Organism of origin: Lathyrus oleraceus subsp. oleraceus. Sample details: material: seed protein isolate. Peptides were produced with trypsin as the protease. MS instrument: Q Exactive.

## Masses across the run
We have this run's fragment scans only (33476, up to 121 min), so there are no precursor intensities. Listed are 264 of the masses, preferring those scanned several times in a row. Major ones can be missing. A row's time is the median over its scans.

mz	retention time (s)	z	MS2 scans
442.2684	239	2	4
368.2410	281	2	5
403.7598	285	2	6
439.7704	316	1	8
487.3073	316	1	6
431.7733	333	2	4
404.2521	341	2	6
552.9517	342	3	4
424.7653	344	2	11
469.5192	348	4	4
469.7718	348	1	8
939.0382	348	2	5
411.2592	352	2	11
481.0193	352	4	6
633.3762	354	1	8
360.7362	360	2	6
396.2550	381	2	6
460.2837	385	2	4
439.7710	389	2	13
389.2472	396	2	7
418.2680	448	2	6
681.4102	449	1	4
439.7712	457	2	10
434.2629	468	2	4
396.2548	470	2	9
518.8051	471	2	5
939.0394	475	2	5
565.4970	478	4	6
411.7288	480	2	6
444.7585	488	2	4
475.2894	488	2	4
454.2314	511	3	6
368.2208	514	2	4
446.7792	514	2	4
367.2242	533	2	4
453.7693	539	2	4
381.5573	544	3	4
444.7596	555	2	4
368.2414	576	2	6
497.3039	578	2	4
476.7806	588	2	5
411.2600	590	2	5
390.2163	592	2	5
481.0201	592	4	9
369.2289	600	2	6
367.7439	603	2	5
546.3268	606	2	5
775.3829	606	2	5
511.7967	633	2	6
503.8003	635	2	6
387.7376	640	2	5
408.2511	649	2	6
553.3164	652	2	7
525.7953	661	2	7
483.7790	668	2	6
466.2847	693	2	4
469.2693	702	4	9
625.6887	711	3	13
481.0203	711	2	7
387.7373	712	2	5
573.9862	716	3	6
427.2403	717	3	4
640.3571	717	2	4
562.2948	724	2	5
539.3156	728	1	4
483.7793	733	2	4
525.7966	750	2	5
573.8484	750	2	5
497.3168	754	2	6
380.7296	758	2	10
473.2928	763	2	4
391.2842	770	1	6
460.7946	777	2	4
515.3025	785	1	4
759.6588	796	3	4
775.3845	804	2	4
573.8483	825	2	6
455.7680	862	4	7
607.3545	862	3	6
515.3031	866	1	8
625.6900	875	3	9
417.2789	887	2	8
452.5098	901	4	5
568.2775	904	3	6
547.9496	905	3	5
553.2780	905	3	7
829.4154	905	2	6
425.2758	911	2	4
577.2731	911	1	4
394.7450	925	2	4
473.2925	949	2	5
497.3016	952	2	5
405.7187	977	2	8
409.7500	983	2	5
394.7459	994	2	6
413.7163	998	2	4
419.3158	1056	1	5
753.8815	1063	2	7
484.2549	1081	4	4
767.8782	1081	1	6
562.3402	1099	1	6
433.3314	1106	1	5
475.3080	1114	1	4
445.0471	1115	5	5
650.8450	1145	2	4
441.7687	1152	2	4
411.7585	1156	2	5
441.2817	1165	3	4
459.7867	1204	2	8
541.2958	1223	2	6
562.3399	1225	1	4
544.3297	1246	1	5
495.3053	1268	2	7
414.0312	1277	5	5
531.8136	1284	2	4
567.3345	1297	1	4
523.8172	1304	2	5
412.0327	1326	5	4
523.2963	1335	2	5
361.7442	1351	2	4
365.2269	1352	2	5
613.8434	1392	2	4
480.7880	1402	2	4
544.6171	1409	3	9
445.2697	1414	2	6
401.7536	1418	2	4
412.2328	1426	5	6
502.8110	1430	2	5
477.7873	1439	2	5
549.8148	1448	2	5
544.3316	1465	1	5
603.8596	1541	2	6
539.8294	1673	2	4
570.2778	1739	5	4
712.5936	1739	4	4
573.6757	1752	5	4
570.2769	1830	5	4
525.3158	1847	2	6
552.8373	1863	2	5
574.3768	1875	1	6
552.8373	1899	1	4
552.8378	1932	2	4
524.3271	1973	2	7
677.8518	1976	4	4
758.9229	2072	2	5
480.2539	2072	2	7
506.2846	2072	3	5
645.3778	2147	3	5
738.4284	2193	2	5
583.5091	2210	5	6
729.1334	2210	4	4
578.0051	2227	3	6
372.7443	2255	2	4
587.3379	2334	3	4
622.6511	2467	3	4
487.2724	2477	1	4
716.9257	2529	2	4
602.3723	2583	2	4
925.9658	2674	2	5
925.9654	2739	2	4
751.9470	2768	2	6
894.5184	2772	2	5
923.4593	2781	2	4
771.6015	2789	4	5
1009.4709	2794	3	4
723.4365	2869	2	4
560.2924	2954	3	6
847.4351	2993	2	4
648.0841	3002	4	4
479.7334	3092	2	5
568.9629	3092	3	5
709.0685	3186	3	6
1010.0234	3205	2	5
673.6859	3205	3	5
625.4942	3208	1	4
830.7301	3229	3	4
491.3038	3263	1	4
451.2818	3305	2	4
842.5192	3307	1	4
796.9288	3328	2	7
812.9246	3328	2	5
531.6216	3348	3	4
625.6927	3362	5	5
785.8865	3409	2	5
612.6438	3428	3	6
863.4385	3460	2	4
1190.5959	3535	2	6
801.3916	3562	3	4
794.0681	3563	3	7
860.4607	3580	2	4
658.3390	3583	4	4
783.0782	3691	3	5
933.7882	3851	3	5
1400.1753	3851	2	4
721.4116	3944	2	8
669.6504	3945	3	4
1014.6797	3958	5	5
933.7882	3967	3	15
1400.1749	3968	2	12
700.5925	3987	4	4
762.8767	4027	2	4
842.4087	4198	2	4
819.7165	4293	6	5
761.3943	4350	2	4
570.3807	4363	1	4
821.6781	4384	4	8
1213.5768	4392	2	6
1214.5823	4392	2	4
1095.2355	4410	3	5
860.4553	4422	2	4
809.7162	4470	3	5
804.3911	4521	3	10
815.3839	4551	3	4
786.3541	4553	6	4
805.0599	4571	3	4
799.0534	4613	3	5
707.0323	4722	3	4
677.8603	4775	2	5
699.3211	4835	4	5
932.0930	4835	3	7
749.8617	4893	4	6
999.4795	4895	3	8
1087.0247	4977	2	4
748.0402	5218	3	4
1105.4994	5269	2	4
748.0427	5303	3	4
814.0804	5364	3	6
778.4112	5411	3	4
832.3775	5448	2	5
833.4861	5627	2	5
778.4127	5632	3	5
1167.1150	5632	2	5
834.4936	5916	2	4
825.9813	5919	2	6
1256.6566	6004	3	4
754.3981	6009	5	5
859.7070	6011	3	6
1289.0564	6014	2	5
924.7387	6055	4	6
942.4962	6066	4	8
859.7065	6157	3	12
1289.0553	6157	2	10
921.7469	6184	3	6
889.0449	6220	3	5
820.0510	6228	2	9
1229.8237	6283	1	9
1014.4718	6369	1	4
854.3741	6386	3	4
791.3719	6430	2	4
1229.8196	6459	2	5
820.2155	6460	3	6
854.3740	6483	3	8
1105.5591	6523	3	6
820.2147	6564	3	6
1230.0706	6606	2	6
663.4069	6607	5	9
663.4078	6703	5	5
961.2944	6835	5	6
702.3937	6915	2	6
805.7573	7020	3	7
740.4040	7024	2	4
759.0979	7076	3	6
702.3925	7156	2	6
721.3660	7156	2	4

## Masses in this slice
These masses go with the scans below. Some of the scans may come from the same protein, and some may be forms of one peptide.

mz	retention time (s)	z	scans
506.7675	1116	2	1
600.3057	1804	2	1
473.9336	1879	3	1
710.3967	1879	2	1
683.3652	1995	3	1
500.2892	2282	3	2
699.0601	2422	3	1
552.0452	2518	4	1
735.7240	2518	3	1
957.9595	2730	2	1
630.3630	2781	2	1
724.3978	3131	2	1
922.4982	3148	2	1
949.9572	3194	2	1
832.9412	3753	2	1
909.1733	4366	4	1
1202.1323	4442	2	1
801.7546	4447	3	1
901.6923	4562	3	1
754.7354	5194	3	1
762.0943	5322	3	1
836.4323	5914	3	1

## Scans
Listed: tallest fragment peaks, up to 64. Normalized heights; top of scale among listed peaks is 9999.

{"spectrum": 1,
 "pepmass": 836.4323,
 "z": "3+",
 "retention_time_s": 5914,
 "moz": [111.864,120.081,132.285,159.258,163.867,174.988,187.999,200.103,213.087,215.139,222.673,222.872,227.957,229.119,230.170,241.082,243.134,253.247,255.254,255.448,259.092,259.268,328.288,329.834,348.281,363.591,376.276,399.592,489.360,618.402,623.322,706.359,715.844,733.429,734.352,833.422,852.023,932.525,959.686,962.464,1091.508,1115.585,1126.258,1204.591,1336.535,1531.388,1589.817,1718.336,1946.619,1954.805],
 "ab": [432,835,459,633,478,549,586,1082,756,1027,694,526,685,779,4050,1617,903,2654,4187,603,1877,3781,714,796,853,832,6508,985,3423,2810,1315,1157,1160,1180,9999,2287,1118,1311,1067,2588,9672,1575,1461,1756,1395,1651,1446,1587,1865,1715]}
Annotation:
200.103 AQ internal
215.139 EL-CO internal
229.119 VE internal
230.170 intact tag
241.082 EE-H2O internal
243.134 EL internal
259.092 EE internal
376.276 y1
489.360 y2
618.402 y3
706.359 a5
733.429 y4
734.352 b5
833.422 b6
932.525 y6
962.464 b7
1091.508 b8
1204.591 b9
Peptide: [+229.1629]-LGC[+45.9877]GQVEELIEEAQDELK[+229.1629]
Chance of being right: 0.90
Protein: Uncharacterized protein (KIW84_058251, A0A9D5AP42)

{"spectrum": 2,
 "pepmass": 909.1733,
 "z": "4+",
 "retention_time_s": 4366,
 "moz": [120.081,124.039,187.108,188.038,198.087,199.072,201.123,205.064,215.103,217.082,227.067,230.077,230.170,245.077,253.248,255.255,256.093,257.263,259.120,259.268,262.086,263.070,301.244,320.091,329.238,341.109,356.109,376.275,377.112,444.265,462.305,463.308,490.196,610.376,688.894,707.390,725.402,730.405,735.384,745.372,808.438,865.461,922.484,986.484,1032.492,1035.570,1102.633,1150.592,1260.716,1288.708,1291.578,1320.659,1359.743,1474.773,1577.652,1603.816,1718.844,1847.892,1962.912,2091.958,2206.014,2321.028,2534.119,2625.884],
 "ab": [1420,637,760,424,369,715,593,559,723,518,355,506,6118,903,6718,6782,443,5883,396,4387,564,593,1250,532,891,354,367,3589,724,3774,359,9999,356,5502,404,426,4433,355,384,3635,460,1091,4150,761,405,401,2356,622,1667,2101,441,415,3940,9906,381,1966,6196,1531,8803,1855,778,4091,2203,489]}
Annotation:
120.081 imm(F)
187.108 DV-CO internal
205.064 GM(+15.99) internal
215.103 DV internal
217.082 DE-CO internal
227.067 DE-H2O internal
230.077 GGD internal
230.170 intact tag
245.077 DE internal
262.086 GGM(+15.99) internal
263.070 M(+15.99)D internal
301.244 a1
320.091 GM(+15.99)D internal
329.238 b1
376.275 y1
377.112 GGM(+15.99)D internal
444.265 b2
463.308 y2
610.376 y3
707.390 y4-H2O
725.402 y4
730.405 DK(+229.16)WA internal
745.372 b4
808.438 y5-CH4SO
865.461 y6-CH4SO
922.484 y7-CH4SO
986.484 y7
1035.570 y8-CH4SO
1102.633 b5
1150.592 y9-CH4SO
1260.716 a6
1288.708 b6
1359.743 b7
1474.773 b8
1603.816 b9
1718.844 b10
1847.892 b11
1962.912 b12
2091.958 b13
2206.014 b15
2321.028 b16
Peptide: (+229.16)-VDWDK(+229.16)WADEDEDEGGDVDLGGM(+15.99)DFSK(+229.16)
Chance of being right: 0.99
Protein: Co-chaperone protein p23 (KIW84_030986, A0A9D4XR91)

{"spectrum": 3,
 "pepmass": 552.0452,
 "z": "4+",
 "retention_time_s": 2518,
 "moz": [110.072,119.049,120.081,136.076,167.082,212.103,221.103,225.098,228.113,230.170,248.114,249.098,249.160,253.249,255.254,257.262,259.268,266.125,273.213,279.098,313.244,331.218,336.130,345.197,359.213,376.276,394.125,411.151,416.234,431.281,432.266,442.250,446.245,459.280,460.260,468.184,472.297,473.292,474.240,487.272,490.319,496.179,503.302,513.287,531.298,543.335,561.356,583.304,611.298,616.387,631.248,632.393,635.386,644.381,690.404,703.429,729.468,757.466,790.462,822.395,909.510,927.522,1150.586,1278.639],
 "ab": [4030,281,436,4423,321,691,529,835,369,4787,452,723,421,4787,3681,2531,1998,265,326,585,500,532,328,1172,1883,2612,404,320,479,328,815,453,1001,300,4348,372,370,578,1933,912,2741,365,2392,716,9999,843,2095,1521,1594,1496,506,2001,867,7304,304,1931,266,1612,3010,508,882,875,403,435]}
Annotation:
110.072 imm(H)
136.076 imm(Y)
225.098 HS internal
230.170 intact tag
266.125 QH internal
279.098 YD internal
331.218 a1
359.213 b1
376.276 y1
394.125 YDD internal
432.266 a2
442.250 b2-H2O
460.260 b2
468.184 DQHS internal
473.292 y2-NH3
490.319 y2
496.179 DDQH internal
503.302 a3
513.287 b3-H2O
531.298 b3
561.356 y3
616.387 a4
632.393 y4
644.381 b4
703.429 y5
729.468 a5
757.466 b5
790.462 y6
909.510 y7-H2O
927.522 y7
1150.586 b8
1278.639 b9
Peptide: (+229.16)-ETALLYDDQHSAAANK(+229.16)
Chance of being right: 0.99
Protein: Aminopeptidase (KIW84_051242, A0A9D4WJM1)

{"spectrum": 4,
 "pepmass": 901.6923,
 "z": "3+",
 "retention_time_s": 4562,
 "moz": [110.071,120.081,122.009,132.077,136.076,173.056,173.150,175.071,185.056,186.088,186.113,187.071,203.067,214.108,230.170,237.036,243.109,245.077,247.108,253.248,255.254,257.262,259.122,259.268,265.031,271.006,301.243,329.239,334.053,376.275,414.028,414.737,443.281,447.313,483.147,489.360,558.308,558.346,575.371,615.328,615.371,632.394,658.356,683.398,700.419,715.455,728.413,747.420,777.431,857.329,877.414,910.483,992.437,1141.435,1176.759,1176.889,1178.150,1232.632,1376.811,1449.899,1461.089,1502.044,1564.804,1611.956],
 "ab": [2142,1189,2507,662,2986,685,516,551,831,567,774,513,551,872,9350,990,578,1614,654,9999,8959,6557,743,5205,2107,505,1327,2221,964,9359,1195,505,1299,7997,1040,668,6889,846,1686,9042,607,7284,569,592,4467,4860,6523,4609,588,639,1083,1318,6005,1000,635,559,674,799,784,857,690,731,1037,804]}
Annotation:
136.076 imm(Y)
173.056 DG internal
175.071 SD-CO internal
185.056 SD-H2O internal
186.088 GQ internal
203.067 SD internal
230.170 intact tag
237.036 C[+45.9877]D-CO internal
245.077 DE internal
265.031 C[+45.9877]D internal
301.243 a1
329.239 b1
376.275 y1
414.028 C[+45.9877]DC[+45.9877] internal
443.281 b2
447.313 y2
558.308 b3
558.346 y3-NH3
575.371 y3
615.328 b4
615.371 y4-NH3
632.394 y4
700.419 a5
728.413 b5
747.420 y5
877.414 b6
910.483 y6
992.437 b7
1141.435 b8
Peptide: [+229.1629]-VNDGIC[+45.9877]DC[+45.9877]C[+45.9877]DGSDEYDGQAK[+229.1629]
Chance of being right: 0.90
Protein: Glucosidase 2 subunit beta (KIW84_073428, A0A9D4VNM4)

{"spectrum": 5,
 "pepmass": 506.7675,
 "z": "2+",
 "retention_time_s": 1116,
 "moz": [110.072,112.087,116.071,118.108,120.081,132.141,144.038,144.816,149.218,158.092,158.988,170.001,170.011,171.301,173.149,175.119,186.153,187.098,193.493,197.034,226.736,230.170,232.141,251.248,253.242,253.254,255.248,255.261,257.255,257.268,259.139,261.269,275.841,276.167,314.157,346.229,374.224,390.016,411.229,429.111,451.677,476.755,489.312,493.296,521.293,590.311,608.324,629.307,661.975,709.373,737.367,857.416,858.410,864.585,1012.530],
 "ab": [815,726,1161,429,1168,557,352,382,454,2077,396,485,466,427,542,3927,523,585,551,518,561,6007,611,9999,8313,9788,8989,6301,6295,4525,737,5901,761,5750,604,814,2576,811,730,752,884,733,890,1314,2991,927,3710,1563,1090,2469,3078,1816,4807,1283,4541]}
Annotation:
112.087 imm(R-NH3)
120.081 imm(F)
158.092 y1-NH3
175.119 y1
230.170 intact tag
259.139 y2-NH3
276.167 y2
346.229 a2
374.224 b2
493.296 a3
521.293 b3
590.311 b4-H2O
608.324 b4
709.373 a5
737.367 b5
1012.530 precursor
Peptide: (+229.16)-GSFSETR
Chance of being right: 0.65
Other possibilities: something unlisted (prob. 0.35)
Protein: isoamylase (KIW84_051671, A0A9D4WN97), if the peptide is right

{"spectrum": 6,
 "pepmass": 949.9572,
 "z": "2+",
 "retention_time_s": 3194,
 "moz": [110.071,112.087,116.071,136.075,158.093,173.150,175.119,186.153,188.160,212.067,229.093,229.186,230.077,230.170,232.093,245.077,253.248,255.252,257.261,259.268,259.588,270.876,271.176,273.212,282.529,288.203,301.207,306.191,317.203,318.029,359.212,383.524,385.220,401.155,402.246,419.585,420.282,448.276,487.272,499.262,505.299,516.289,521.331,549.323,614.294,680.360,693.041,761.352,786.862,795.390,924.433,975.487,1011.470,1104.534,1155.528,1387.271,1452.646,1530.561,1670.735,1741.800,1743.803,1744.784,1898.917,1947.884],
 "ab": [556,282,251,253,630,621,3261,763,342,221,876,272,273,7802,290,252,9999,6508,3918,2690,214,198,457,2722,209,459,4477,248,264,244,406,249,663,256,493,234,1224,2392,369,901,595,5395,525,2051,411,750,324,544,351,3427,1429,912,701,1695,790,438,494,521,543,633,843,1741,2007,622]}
Annotation:
112.087 imm(R-NH3)
158.093 y1-NH3
175.119 y1
229.093 NN internal
230.077 DN internal
230.170 intact tag
232.093 SSG internal
245.077 DE internal
271.176 y2-NH3
273.212 a1
288.203 y2
301.207 b1
385.220 y3-NH3
402.246 y3
420.282 a2
448.276 b2
499.262 y4-NH3
516.289 y4
521.331 a3
549.323 b3
614.294 y5-NH3
680.360 b4
795.390 b5
924.433 b6
975.487 y9
1011.470 b7
1104.534 y10
1155.528 b9
1898.917 precursor
Peptide: (+229.16)-AFTMDESSGLDNNIR
Chance of being right: 0.99
Protein: isoamylase (KIW84_051671, A0A9D4WN97)

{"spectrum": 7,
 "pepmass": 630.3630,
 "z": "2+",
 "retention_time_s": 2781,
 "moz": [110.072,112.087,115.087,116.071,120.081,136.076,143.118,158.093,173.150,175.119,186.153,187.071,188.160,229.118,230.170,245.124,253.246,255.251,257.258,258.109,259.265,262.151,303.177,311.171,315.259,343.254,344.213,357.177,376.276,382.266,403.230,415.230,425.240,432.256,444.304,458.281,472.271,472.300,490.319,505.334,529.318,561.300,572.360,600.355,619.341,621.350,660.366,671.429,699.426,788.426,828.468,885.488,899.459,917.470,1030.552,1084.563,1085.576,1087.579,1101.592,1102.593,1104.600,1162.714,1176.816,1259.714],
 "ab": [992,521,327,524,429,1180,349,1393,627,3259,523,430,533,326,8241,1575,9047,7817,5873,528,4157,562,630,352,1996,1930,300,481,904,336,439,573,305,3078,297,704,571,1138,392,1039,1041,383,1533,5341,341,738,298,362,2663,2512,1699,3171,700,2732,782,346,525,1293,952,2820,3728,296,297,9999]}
Annotation:
112.087 imm(R-NH3)
158.093 y1-NH3
175.119 y1
230.170 intact tag
245.124 y2-NH3
258.109 EGA internal
262.151 y2
315.259 a1
343.254 b1
357.177 EGAV internal
415.230 y4-NH3
432.256 y4
444.304 a2
472.300 b2
529.318 b3
561.300 y5
572.360 a4
600.355 b4
621.350 precursor-H2O++
660.366 y6
671.429 a5
699.426 b5
788.426 y8
828.468 b6
885.488 b7
899.459 y9-H2O
917.470 y9
1259.714 precursor
Peptide: (+229.16)-IEGAVEGLSR
Chance of being right: 0.99
Protein: Nudix hydrolase 3 (KIW84_040839, A0A9D4X8K8)

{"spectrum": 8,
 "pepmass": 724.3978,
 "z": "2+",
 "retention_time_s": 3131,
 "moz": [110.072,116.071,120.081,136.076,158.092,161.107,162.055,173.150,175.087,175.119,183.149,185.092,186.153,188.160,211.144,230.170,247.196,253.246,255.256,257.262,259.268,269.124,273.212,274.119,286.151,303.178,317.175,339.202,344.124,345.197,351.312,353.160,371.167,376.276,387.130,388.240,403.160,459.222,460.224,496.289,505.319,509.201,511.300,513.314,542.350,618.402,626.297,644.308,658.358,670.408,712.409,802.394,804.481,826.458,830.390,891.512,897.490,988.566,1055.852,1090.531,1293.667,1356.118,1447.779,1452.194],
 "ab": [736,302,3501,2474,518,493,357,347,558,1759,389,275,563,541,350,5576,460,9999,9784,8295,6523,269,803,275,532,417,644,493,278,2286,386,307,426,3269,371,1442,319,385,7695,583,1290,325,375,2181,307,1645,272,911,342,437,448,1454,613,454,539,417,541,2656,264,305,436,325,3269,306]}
Annotation:
230.170 intact tag
345.197 b1
376.276 y1
460.224 b2
505.319 y2
618.402 y3
626.297 b4-H2O
644.308 b4
802.394 a5
804.481 y4
830.390 b5
891.512 y5
988.566 y6
1447.779 precursor
Peptide: (+229.16)-DDPSWLEK(+229.16)
Chance of being right: 0.99
Protein: Glucosidase 2 subunit beta (KIW84_073428, A0A9D4VNM4)

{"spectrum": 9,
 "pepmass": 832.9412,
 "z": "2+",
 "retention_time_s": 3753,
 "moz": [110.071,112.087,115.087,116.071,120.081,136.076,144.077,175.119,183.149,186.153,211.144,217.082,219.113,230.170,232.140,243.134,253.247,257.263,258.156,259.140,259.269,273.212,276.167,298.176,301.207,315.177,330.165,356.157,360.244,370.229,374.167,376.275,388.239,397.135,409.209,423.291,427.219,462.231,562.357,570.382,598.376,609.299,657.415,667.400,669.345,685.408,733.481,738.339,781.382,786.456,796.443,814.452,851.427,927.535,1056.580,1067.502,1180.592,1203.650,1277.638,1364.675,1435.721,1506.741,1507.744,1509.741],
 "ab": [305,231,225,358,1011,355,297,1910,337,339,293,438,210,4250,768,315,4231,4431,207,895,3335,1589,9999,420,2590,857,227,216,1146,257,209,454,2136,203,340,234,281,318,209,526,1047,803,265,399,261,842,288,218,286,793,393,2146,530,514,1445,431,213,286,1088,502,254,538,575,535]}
Annotation:
112.087 imm(R-NH3)
120.081 imm(F)
175.119 y1
183.149 PL-CO internal
211.144 PL internal
217.082 SE internal
219.113 FA internal
230.170 intact tag
243.134 EL internal
258.156 y2-H2O
259.140 y2-NH3
273.212 a1
276.167 y2
298.176 SPL internal
301.207 b1
330.165 LSE internal
360.244 a2
370.229 b2-H2O
374.167 y3-NH3
388.239 b2
427.219 PLSE internal
462.231 y4
570.382 a4
598.376 b4
609.299 y5
657.415 a5
667.400 b5-H2O
669.345 PLSELE internal
685.408 b5
738.339 y6
786.456 a6
796.443 b6-H2O
814.452 b6
851.427 y7
927.535 b7
1056.580 b8
1067.502 y9
1180.592 y10
1203.650 b9
1277.638 y11
1364.675 y12
Peptide: (+229.16)-ASPLSELEFADTR
Chance of being right: 0.99
Protein: Uncharacterized protein (KIW84_030932, A0A9D4XPH3)

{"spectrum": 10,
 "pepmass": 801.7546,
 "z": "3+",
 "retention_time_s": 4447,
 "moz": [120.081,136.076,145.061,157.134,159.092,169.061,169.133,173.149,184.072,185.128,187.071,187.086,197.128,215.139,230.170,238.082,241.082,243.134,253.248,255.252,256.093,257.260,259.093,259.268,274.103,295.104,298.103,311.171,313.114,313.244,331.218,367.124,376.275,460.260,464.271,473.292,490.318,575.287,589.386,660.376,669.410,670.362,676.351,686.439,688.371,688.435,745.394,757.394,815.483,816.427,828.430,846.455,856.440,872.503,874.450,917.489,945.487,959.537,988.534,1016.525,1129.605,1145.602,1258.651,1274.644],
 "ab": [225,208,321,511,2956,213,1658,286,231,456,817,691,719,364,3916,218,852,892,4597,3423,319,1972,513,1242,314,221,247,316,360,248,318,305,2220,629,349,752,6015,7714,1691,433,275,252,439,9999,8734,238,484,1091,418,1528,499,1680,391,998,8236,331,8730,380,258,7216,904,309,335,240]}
Annotation:
145.061 GS internal
157.134 AL-CO internal
159.092 imm(W)
169.061 EG-H2O internal
169.133 PV-CO internal
185.128 AL internal
187.071 EG internal
197.128 PV internal
215.139 LE-CO internal
230.170 intact tag
241.082 EE-H2O internal
243.134 LE internal
256.093 EGS-H2O internal
259.093 EE internal
274.103 EGS internal
311.171 PVN internal
331.218 b1
376.275 y1
460.260 b2
473.292 y2-NH3
490.318 y2
575.287 b3
589.386 y3
660.376 a4
669.410 y4-NH3
670.362 b4-H2O
686.439 y4
688.371 b4
815.483 y5
846.455 a5
856.440 b5-H2O
872.503 y6
874.450 b5
917.489 a6
945.487 b6
959.537 y7
988.534 a7
1016.525 b7
1129.605 b8
1145.602 y9
1258.651 b9
1274.644 y10
Peptide: (+229.16)-TEDLWAALEEGSGEPVNK(+229.16)
Chance of being right: 0.99
Protein: Aminopeptidase (KIW84_051242, A0A9D4WJM1)

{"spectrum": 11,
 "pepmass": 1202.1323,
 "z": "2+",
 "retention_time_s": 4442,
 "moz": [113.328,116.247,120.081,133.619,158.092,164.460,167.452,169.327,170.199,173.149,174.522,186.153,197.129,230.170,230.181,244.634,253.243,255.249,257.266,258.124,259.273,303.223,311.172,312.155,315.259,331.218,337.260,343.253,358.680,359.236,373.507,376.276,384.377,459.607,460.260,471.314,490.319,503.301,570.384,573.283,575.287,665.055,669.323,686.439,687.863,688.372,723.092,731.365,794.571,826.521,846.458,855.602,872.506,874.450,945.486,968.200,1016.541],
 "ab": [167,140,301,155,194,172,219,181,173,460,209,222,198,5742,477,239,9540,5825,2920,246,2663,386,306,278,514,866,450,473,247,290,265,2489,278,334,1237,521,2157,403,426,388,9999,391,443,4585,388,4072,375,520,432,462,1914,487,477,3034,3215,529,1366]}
The same neutral mass as scan 10, at another charge and at about the same time. The peaks in common include scan 10's b3, b4, b5, b6, y1, y2, y4 and y6.
Annotation:
197.129 PV internal
230.170 intact tag
258.124 WA internal
303.223 a1
311.172 PVN internal
331.218 b1
376.276 y1
460.260 b2
490.319 y2
575.287 b3
686.439 y4
688.372 b4
846.458 a5
872.506 y6
874.450 b5
945.486 b6
Peptide: (+229.16)-TEDLWAALEEGSGEPVNK(+229.16)
Chance of being right: 0.99
Protein: Aminopeptidase (KIW84_051242, A0A9D4WJM1)

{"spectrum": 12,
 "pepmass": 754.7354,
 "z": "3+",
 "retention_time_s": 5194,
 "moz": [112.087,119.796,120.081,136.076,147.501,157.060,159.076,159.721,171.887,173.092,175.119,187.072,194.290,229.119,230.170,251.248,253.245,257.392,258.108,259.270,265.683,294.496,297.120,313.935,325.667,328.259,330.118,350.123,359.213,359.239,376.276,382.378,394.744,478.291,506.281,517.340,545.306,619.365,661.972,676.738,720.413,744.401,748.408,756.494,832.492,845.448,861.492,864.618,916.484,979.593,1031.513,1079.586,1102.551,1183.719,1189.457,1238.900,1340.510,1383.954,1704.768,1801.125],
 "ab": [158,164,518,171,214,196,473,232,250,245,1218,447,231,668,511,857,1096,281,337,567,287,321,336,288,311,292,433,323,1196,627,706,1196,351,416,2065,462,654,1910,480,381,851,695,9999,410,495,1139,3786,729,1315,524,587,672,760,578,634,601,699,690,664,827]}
Annotation:
112.087 imm(R-NH3)
120.081 imm(F)
159.076 DA-CO internal
173.092 AT internal
175.119 y1
187.072 DA internal
229.119 ID internal
230.170 intact tag
258.108 DAA internal
359.213 b1
359.239 y3
478.291 a2
506.281 b2
545.306 y5
619.365 b3
720.413 a4
744.401 y7
748.408 b4
845.448 y8
861.492 b5
916.484 y9
1031.513 y10
1102.551 y11
Peptide: (+229.16)-EFLELIDAADATAQGEIAR
Chance of being right: 0.99
Protein: Transducin/WD40 repeat-like superfamily protein (KIW84_030755, A0A9D4XQL1)

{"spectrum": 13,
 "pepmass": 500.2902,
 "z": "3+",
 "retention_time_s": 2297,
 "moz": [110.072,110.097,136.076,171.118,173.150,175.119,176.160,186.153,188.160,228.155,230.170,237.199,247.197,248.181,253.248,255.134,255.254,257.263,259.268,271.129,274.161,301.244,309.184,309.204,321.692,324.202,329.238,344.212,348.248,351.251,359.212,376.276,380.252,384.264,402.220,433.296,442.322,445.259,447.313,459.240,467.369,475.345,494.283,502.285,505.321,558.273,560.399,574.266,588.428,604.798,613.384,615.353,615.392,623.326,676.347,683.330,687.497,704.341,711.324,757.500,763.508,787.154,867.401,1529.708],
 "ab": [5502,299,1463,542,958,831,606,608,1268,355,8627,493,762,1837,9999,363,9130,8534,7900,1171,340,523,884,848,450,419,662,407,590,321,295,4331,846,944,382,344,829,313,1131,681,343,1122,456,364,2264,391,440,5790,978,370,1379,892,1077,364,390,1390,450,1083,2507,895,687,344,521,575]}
Annotation: -
Peptide: no peptide assigned

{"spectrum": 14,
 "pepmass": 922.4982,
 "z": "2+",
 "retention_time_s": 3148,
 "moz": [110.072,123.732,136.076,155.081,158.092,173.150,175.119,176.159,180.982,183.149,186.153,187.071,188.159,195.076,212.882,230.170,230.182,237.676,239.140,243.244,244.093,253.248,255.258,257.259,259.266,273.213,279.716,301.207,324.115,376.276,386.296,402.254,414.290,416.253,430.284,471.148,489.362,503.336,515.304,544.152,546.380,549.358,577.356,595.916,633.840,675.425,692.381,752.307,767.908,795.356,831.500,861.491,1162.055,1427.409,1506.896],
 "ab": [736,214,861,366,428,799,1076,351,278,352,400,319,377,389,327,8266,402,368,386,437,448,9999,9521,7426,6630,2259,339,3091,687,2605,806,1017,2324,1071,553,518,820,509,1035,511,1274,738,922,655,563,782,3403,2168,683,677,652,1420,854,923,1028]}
Annotation:
136.076 imm(Y)
230.170 intact tag
273.213 a1
301.207 b1
376.276 y1
386.296 a2
414.290 b2
489.362 y2
546.380 y3
549.358 a3
577.356 b3
675.425 y4
692.381 b4
861.491 y6
Peptide: (+229.16)-AIYDQYGEEGLK(+229.16)
Chance of being right: 0.99
Protein: J domain-containing protein (KIW84_015400, A0A9D5BQF5)

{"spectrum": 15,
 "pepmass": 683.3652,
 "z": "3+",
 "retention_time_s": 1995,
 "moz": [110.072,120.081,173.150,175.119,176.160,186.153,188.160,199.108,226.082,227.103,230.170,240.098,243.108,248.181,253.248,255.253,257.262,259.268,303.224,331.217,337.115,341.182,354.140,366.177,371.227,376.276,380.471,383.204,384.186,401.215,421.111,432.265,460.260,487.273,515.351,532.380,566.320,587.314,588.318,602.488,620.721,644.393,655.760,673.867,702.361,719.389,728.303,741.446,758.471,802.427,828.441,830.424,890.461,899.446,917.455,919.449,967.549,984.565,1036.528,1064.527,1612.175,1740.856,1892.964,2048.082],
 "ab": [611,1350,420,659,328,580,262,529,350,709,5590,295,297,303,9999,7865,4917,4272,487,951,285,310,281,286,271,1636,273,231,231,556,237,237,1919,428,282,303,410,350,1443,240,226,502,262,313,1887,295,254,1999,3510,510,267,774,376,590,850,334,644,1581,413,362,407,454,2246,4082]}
Annotation:
120.081 imm(F)
230.170 intact tag
303.224 a1
331.217 b1
371.227 y4-NH3++
376.276 y1
383.204 PER internal
432.265 a2
460.260 b2
515.351 y2-NH3
532.380 y2
566.320 y7++
588.318 b3
644.393 y3-NH3
673.867 y9++
702.361 b4
741.446 y4-NH3
758.471 y4
802.427 a5
830.424 b5
899.446 b6-H2O
917.455 b6
967.549 y6-NH3
984.565 y6
1036.528 a7
1064.527 b7
2048.082 precursor
Peptide: (+229.16)-TEQNQSFPEPERK(+229.16)
Chance of being right: 0.99
Protein: Rieske domain-containing protein (KIW84_074573, A0A9D4VT61)

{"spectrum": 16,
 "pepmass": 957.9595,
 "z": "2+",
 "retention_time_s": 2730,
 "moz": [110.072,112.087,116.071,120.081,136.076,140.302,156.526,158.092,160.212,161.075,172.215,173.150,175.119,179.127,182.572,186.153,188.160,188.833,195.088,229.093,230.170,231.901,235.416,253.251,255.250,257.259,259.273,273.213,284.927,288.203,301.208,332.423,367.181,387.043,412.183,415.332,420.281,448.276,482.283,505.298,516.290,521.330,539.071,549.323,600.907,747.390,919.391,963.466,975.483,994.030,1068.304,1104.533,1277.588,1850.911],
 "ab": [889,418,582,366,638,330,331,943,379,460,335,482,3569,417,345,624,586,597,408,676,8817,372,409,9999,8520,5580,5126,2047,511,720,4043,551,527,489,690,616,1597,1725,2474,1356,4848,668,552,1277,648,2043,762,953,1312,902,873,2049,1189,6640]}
Relative to scan 6, this peptide measures about 16.00 Da heavier. Recurring here: scan 6's b1, b2, b3, y1, y2, y4, y9 and y10.
Annotation:
112.087 imm(R-NH3)
120.081 imm(F)
158.092 y1-NH3
175.119 y1
230.170 intact tag
273.213 a1
288.203 y2
301.208 b1
420.281 a2
448.276 b2
516.290 y4
521.330 a3
549.323 b3
747.390 b5-CH4SO
963.466 b7-CH4SO
975.483 y9
1104.533 y10
Peptide: (+229.16)-AFTM(+15.99)DESSGLDNNIR
Chance of being right: 0.99
Protein: isoamylase (KIW84_051671, A0A9D4WN97)

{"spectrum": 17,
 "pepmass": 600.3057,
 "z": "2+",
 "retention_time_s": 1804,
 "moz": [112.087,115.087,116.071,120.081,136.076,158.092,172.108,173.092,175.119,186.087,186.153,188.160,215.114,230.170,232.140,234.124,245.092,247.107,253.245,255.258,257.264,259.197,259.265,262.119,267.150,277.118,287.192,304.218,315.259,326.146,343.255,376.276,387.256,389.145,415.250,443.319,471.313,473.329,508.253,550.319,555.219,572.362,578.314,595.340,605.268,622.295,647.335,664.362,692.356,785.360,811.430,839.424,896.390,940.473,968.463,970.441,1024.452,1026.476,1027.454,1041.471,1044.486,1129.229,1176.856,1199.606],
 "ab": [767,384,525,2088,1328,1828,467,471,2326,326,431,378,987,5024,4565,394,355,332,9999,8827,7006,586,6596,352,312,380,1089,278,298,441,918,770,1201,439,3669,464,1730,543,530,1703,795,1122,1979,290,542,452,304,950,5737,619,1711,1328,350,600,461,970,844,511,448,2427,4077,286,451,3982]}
Annotation:
112.087 imm(R-NH3)
120.081 imm(F)
136.076 imm(Y)
158.092 y1-NH3
175.119 y1
215.114 y2-NH3
230.170 intact tag
232.140 y2
259.197 a1
287.192 b1
387.256 a2
415.250 b2
508.253 y4
550.319 a3
578.314 b3
605.268 y5-NH3
622.295 y5
664.362 a4
692.356 b4
785.360 y6
811.430 a5
839.424 b5
896.390 y7-NH3
940.473 a6
968.463 b6
1199.606 precursor
Peptide: (+229.16)-GQYNFEGR
Chance of being right: 0.99
Protein: Beta-galactosidase (KIW84_071897, A0A9D4VLY0)

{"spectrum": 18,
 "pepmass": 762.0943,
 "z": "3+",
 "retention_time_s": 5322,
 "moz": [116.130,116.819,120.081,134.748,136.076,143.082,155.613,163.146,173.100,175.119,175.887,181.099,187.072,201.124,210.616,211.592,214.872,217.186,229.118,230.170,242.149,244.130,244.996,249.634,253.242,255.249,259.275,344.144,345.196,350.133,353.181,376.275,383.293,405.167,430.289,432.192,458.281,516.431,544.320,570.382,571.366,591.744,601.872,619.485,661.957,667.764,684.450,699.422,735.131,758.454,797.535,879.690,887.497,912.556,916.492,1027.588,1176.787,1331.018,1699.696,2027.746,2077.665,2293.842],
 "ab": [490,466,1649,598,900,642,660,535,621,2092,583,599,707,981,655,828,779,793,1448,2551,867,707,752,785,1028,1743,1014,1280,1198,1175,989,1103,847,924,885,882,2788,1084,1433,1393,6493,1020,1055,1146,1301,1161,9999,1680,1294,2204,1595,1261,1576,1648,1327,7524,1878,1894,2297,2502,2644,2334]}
Annotation:
143.082 AA internal
175.119 y1
187.072 AD internal
201.124 LD-CO internal
229.118 LD internal
230.170 intact tag
242.149 LQ internal
344.144 LDD internal
345.196 b1
430.289 a2
458.281 b2
544.320 y4
571.366 b3
684.450 b4
758.454 y6
797.535 b5
887.497 y7
912.556 b6
1027.588 b7
Peptide: (+229.16)-DILLLDDIAADETLQLQR
Chance of being right: 0.99
Protein: Centromere/kinetochore protein zw10 (KIW84_020885, A0A9D5B7Y1)

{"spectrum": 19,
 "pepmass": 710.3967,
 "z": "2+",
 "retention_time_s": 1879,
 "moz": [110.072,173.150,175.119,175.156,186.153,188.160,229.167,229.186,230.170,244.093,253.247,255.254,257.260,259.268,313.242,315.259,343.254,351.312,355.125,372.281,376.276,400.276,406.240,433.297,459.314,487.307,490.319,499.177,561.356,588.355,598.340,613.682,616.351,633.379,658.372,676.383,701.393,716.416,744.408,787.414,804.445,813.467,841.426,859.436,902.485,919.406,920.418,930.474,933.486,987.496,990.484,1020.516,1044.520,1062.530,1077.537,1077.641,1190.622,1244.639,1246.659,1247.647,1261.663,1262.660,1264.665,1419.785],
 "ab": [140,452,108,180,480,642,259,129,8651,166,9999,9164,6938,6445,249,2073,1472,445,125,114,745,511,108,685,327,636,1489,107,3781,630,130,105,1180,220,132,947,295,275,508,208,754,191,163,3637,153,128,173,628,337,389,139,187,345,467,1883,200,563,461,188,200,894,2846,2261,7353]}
Annotation:
230.170 intact tag
244.093 DAG internal
315.259 a1
343.254 b1
372.281 a2
376.276 y1
400.276 b2
433.297 y2
459.314 a3
487.307 b3
490.319 y3
561.356 y4
588.355 a4
598.340 b4-H2O
616.351 b4
658.372 y5-H2O
676.383 y5
701.393 precursor-H2O++
716.416 a5
744.408 b5
787.414 y6-NH3
804.445 y6
841.426 b6-H2O
859.436 b6
930.474 b7
933.486 y7
987.496 b8
1020.516 y8
1044.520 b9
1077.537 y9
1419.785 precursor
Peptide: (+229.16)-IGSEQDAGGK(+229.16)
Chance of being right: 0.99
Protein: Co-chaperone protein p23 (KIW84_030986, A0A9D4XR91)

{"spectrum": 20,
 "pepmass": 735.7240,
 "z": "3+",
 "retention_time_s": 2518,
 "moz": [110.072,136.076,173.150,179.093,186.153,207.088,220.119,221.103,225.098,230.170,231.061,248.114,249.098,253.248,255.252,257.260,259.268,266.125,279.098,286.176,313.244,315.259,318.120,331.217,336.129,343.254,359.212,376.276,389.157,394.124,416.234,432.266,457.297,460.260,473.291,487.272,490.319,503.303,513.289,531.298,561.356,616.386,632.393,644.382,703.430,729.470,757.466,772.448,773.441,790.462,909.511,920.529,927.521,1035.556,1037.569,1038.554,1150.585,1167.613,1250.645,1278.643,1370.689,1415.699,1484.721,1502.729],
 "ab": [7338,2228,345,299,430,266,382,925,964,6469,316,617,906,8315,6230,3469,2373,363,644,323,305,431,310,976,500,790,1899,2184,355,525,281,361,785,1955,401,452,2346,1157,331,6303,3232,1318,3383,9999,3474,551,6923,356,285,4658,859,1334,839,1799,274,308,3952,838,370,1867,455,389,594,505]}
Same neutral mass as scan 3, in a different charge state and at about the same time. Shared peaks include that scan's b9, y1, y2, y3, y4, y5, y6 and y7.
Annotation:
110.072 imm(H)
136.076 imm(Y)
207.088 HS-H2O internal
225.098 HS internal
230.170 intact tag
231.061 DD internal
266.125 QH internal
279.098 YD internal
286.176 TAL internal
331.217 a1
359.212 b1
376.276 y1
394.124 YDD internal
432.266 a2
460.260 b2
473.291 y2-NH3
490.319 y2
503.303 a3
513.289 b3-H2O
531.298 b3
561.356 y3
616.386 a4
632.393 y4
644.382 b4
703.430 y5
729.470 a5
757.466 b5
772.448 y6-H2O
773.441 y6-NH3
790.462 y6
909.511 y7-H2O
920.529 b6
927.521 y7
1035.556 b7
1037.569 y8-H2O
1038.554 y8-NH3
1150.585 b8
1250.645 a9
1278.643 b9
1415.699 b10
1484.721 b11-H2O
1502.729 b11
Peptide: (+229.16)-ETALLYDDQHSAAANK(+229.16)
Chance of being right: 0.99
Protein: Aminopeptidase (KIW84_051242, A0A9D4WJM1)

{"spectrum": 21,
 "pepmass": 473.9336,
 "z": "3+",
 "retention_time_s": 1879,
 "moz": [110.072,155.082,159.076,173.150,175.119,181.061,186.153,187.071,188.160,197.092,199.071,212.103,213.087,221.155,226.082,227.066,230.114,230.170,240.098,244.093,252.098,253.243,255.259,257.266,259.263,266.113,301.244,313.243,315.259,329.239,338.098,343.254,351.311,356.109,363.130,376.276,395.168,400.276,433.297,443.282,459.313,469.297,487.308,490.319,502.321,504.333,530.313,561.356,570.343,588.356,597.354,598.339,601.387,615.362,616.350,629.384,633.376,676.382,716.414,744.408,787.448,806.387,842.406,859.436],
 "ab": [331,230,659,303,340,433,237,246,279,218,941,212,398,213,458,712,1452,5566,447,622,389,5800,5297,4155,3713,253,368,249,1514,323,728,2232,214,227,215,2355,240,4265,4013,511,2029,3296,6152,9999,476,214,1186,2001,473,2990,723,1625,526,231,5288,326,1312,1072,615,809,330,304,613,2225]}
Same neutral mass as scan 19, at another charge and at about the same time. The peaks in common include that scan's b4, b5, b6, y1, y2, y3, y4 and y5.
Annotation:
159.076 DA-CO internal
187.071 DA internal
230.170 intact tag
244.093 QD internal
315.259 a1
343.254 b1
376.276 y1
400.276 b2
433.297 y2
459.313 a3
469.297 b3-H2O
487.308 b3
490.319 y3
561.356 y4
588.356 a4
598.339 b4-H2O
616.350 b4
676.382 y5
716.414 a5
744.408 b5
842.406 b6-NH3
859.436 b6
Peptide: (+229.16)-IGSEQDAGGK(+229.16)
Chance of being right: 0.99
Protein: Co-chaperone protein p23 (KIW84_030986, A0A9D4XR91)

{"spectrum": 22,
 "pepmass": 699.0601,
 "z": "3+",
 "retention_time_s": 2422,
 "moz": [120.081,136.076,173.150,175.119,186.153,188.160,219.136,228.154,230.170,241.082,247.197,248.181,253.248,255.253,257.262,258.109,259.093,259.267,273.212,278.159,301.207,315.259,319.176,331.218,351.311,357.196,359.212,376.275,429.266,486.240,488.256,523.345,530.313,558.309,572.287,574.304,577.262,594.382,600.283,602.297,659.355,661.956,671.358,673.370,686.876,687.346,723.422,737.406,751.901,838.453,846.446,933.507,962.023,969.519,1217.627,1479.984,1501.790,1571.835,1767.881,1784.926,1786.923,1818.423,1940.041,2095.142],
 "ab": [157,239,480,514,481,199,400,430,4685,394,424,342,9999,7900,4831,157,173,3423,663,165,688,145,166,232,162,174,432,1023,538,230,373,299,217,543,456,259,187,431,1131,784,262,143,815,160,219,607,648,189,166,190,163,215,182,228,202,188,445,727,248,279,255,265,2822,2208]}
Annotation:
120.081 imm(F)
230.170 intact tag
273.212 a1
301.207 b1
376.275 y1
429.266 b2
523.345 y2
530.313 a3
558.309 b3
594.382 y3
659.355 a4
686.876 b8++
687.346 b4
723.422 y4
838.453 y5
1501.790 b9
Peptide: (+229.16)-AQEEVNK(+229.16)DEAFK(+229.16)
Chance of being right: 0.90
Protein: isoamylase (KIW84_051671, A0A9D4WN97)

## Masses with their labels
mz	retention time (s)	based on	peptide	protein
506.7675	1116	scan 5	(+229.16)-GSFSETR (uncertain)	isoamylase (A0A9D4WN97), if the peptide is right
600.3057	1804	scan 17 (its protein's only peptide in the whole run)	(+229.16)-GQYNFEGR	Beta-galactosidase (A0A9D4VLY0) (rests on one peptide)
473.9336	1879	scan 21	(+229.16)-IGSEQDAGGK(+229.16)	Co-chaperone protein p23 (A0A9D4XR91)
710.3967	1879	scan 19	(+229.16)-IGSEQDAGGK(+229.16)	Co-chaperone protein p23 (A0A9D4XR91)
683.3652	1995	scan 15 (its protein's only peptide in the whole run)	(+229.16)-TEQNQSFPEPERK(+229.16)	Rieske domain-containing protein (A0A9D4VT61) (rests on one peptide)
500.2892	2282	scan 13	not assigned	-
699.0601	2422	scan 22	(+229.16)-AQEEVNK(+229.16)DEAFK(+229.16)	isoamylase (A0A9D4WN97)
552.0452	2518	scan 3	(+229.16)-ETALLYDDQHSAAANK(+229.16)	Aminopeptidase (A0A9D4WJM1)
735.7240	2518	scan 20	(+229.16)-ETALLYDDQHSAAANK(+229.16)	Aminopeptidase (A0A9D4WJM1)
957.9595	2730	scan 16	(+229.16)-AFTM(+15.99)DESSGLDNNIR	isoamylase (A0A9D4WN97)
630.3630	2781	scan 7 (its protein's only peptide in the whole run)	(+229.16)-IEGAVEGLSR	Nudix hydrolase 3 (A0A9D4X8K8) (rests on one peptide)
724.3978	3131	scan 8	(+229.16)-DDPSWLEK(+229.16)	Glucosidase 2 subunit beta (A0A9D4VNM4)
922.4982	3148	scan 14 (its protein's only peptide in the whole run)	(+229.16)-AIYDQYGEEGLK(+229.16)	J domain-containing protein (A0A9D5BQF5) (rests on one peptide)
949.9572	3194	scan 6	(+229.16)-AFTMDESSGLDNNIR	isoamylase (A0A9D4WN97)
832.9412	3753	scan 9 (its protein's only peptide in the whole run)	(+229.16)-ASPLSELEFADTR	Uncharacterized protein (A0A9D4XPH3) (rests on one peptide)
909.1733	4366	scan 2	(+229.16)-VDWDK(+229.16)WADEDEDEGGDVDLGGM(+15.99)DFSK(+229.16)	Co-chaperone protein p23 (A0A9D4XR91)
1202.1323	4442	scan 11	(+229.16)-TEDLWAALEEGSGEPVNK(+229.16)	Aminopeptidase (A0A9D4WJM1)
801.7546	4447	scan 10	(+229.16)-TEDLWAALEEGSGEPVNK(+229.16)	Aminopeptidase (A0A9D4WJM1)
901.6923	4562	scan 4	[+229.1629]-VNDGIC[+45.9877]DC[+45.9877]C[+45.9877]DGSDEYDGQAK[+229.1629]	Glucosidase 2 subunit beta (A0A9D4VNM4)
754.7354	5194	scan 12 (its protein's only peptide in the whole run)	(+229.16)-EFLELIDAADATAQGEIAR	Transducin/WD40 repeat-like superfamily protein (A0A9D4XQL1) (rests on one peptide)
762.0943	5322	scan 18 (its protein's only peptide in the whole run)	(+229.16)-DILLLDDIAADETLQLQR	Centromere/kinetochore protein zw10 (A0A9D5B7Y1) (rests on one peptide)
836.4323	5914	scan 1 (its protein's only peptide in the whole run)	[+229.1629]-LGC[+45.9877]GQVEELIEEAQDELK[+229.1629]	Uncharacterized protein (A0A9D5AP42) (rests on one peptide)

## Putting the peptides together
- Scans 2, 19 and 21: 2 peptides of Co-chaperone protein p23 (KIW84_030986, A0A9D4XR91). These scans cover residues 113-138 and 227-236 of its 252 residues.
- Scans 3, 10, 11 and 20: 2 peptides of Aminopeptidase (KIW84_051242, A0A9D4WJM1). These scans cover residues 335-350 and 481-498 of its 926 residues.
- Scans 4 and 8: 2 peptides of Glucosidase 2 subunit beta (KIW84_073428, A0A9D4VNM4). These scans cover residues 102-121 and 437-444 of its 638 residues.
- Scans 6, 16 and 22: 2 peptides of isoamylase (KIW84_051671, A0A9D4WN97). These scans cover residues 85-96 and 266-280 of its 785 residues. Scan 5 may belong here too.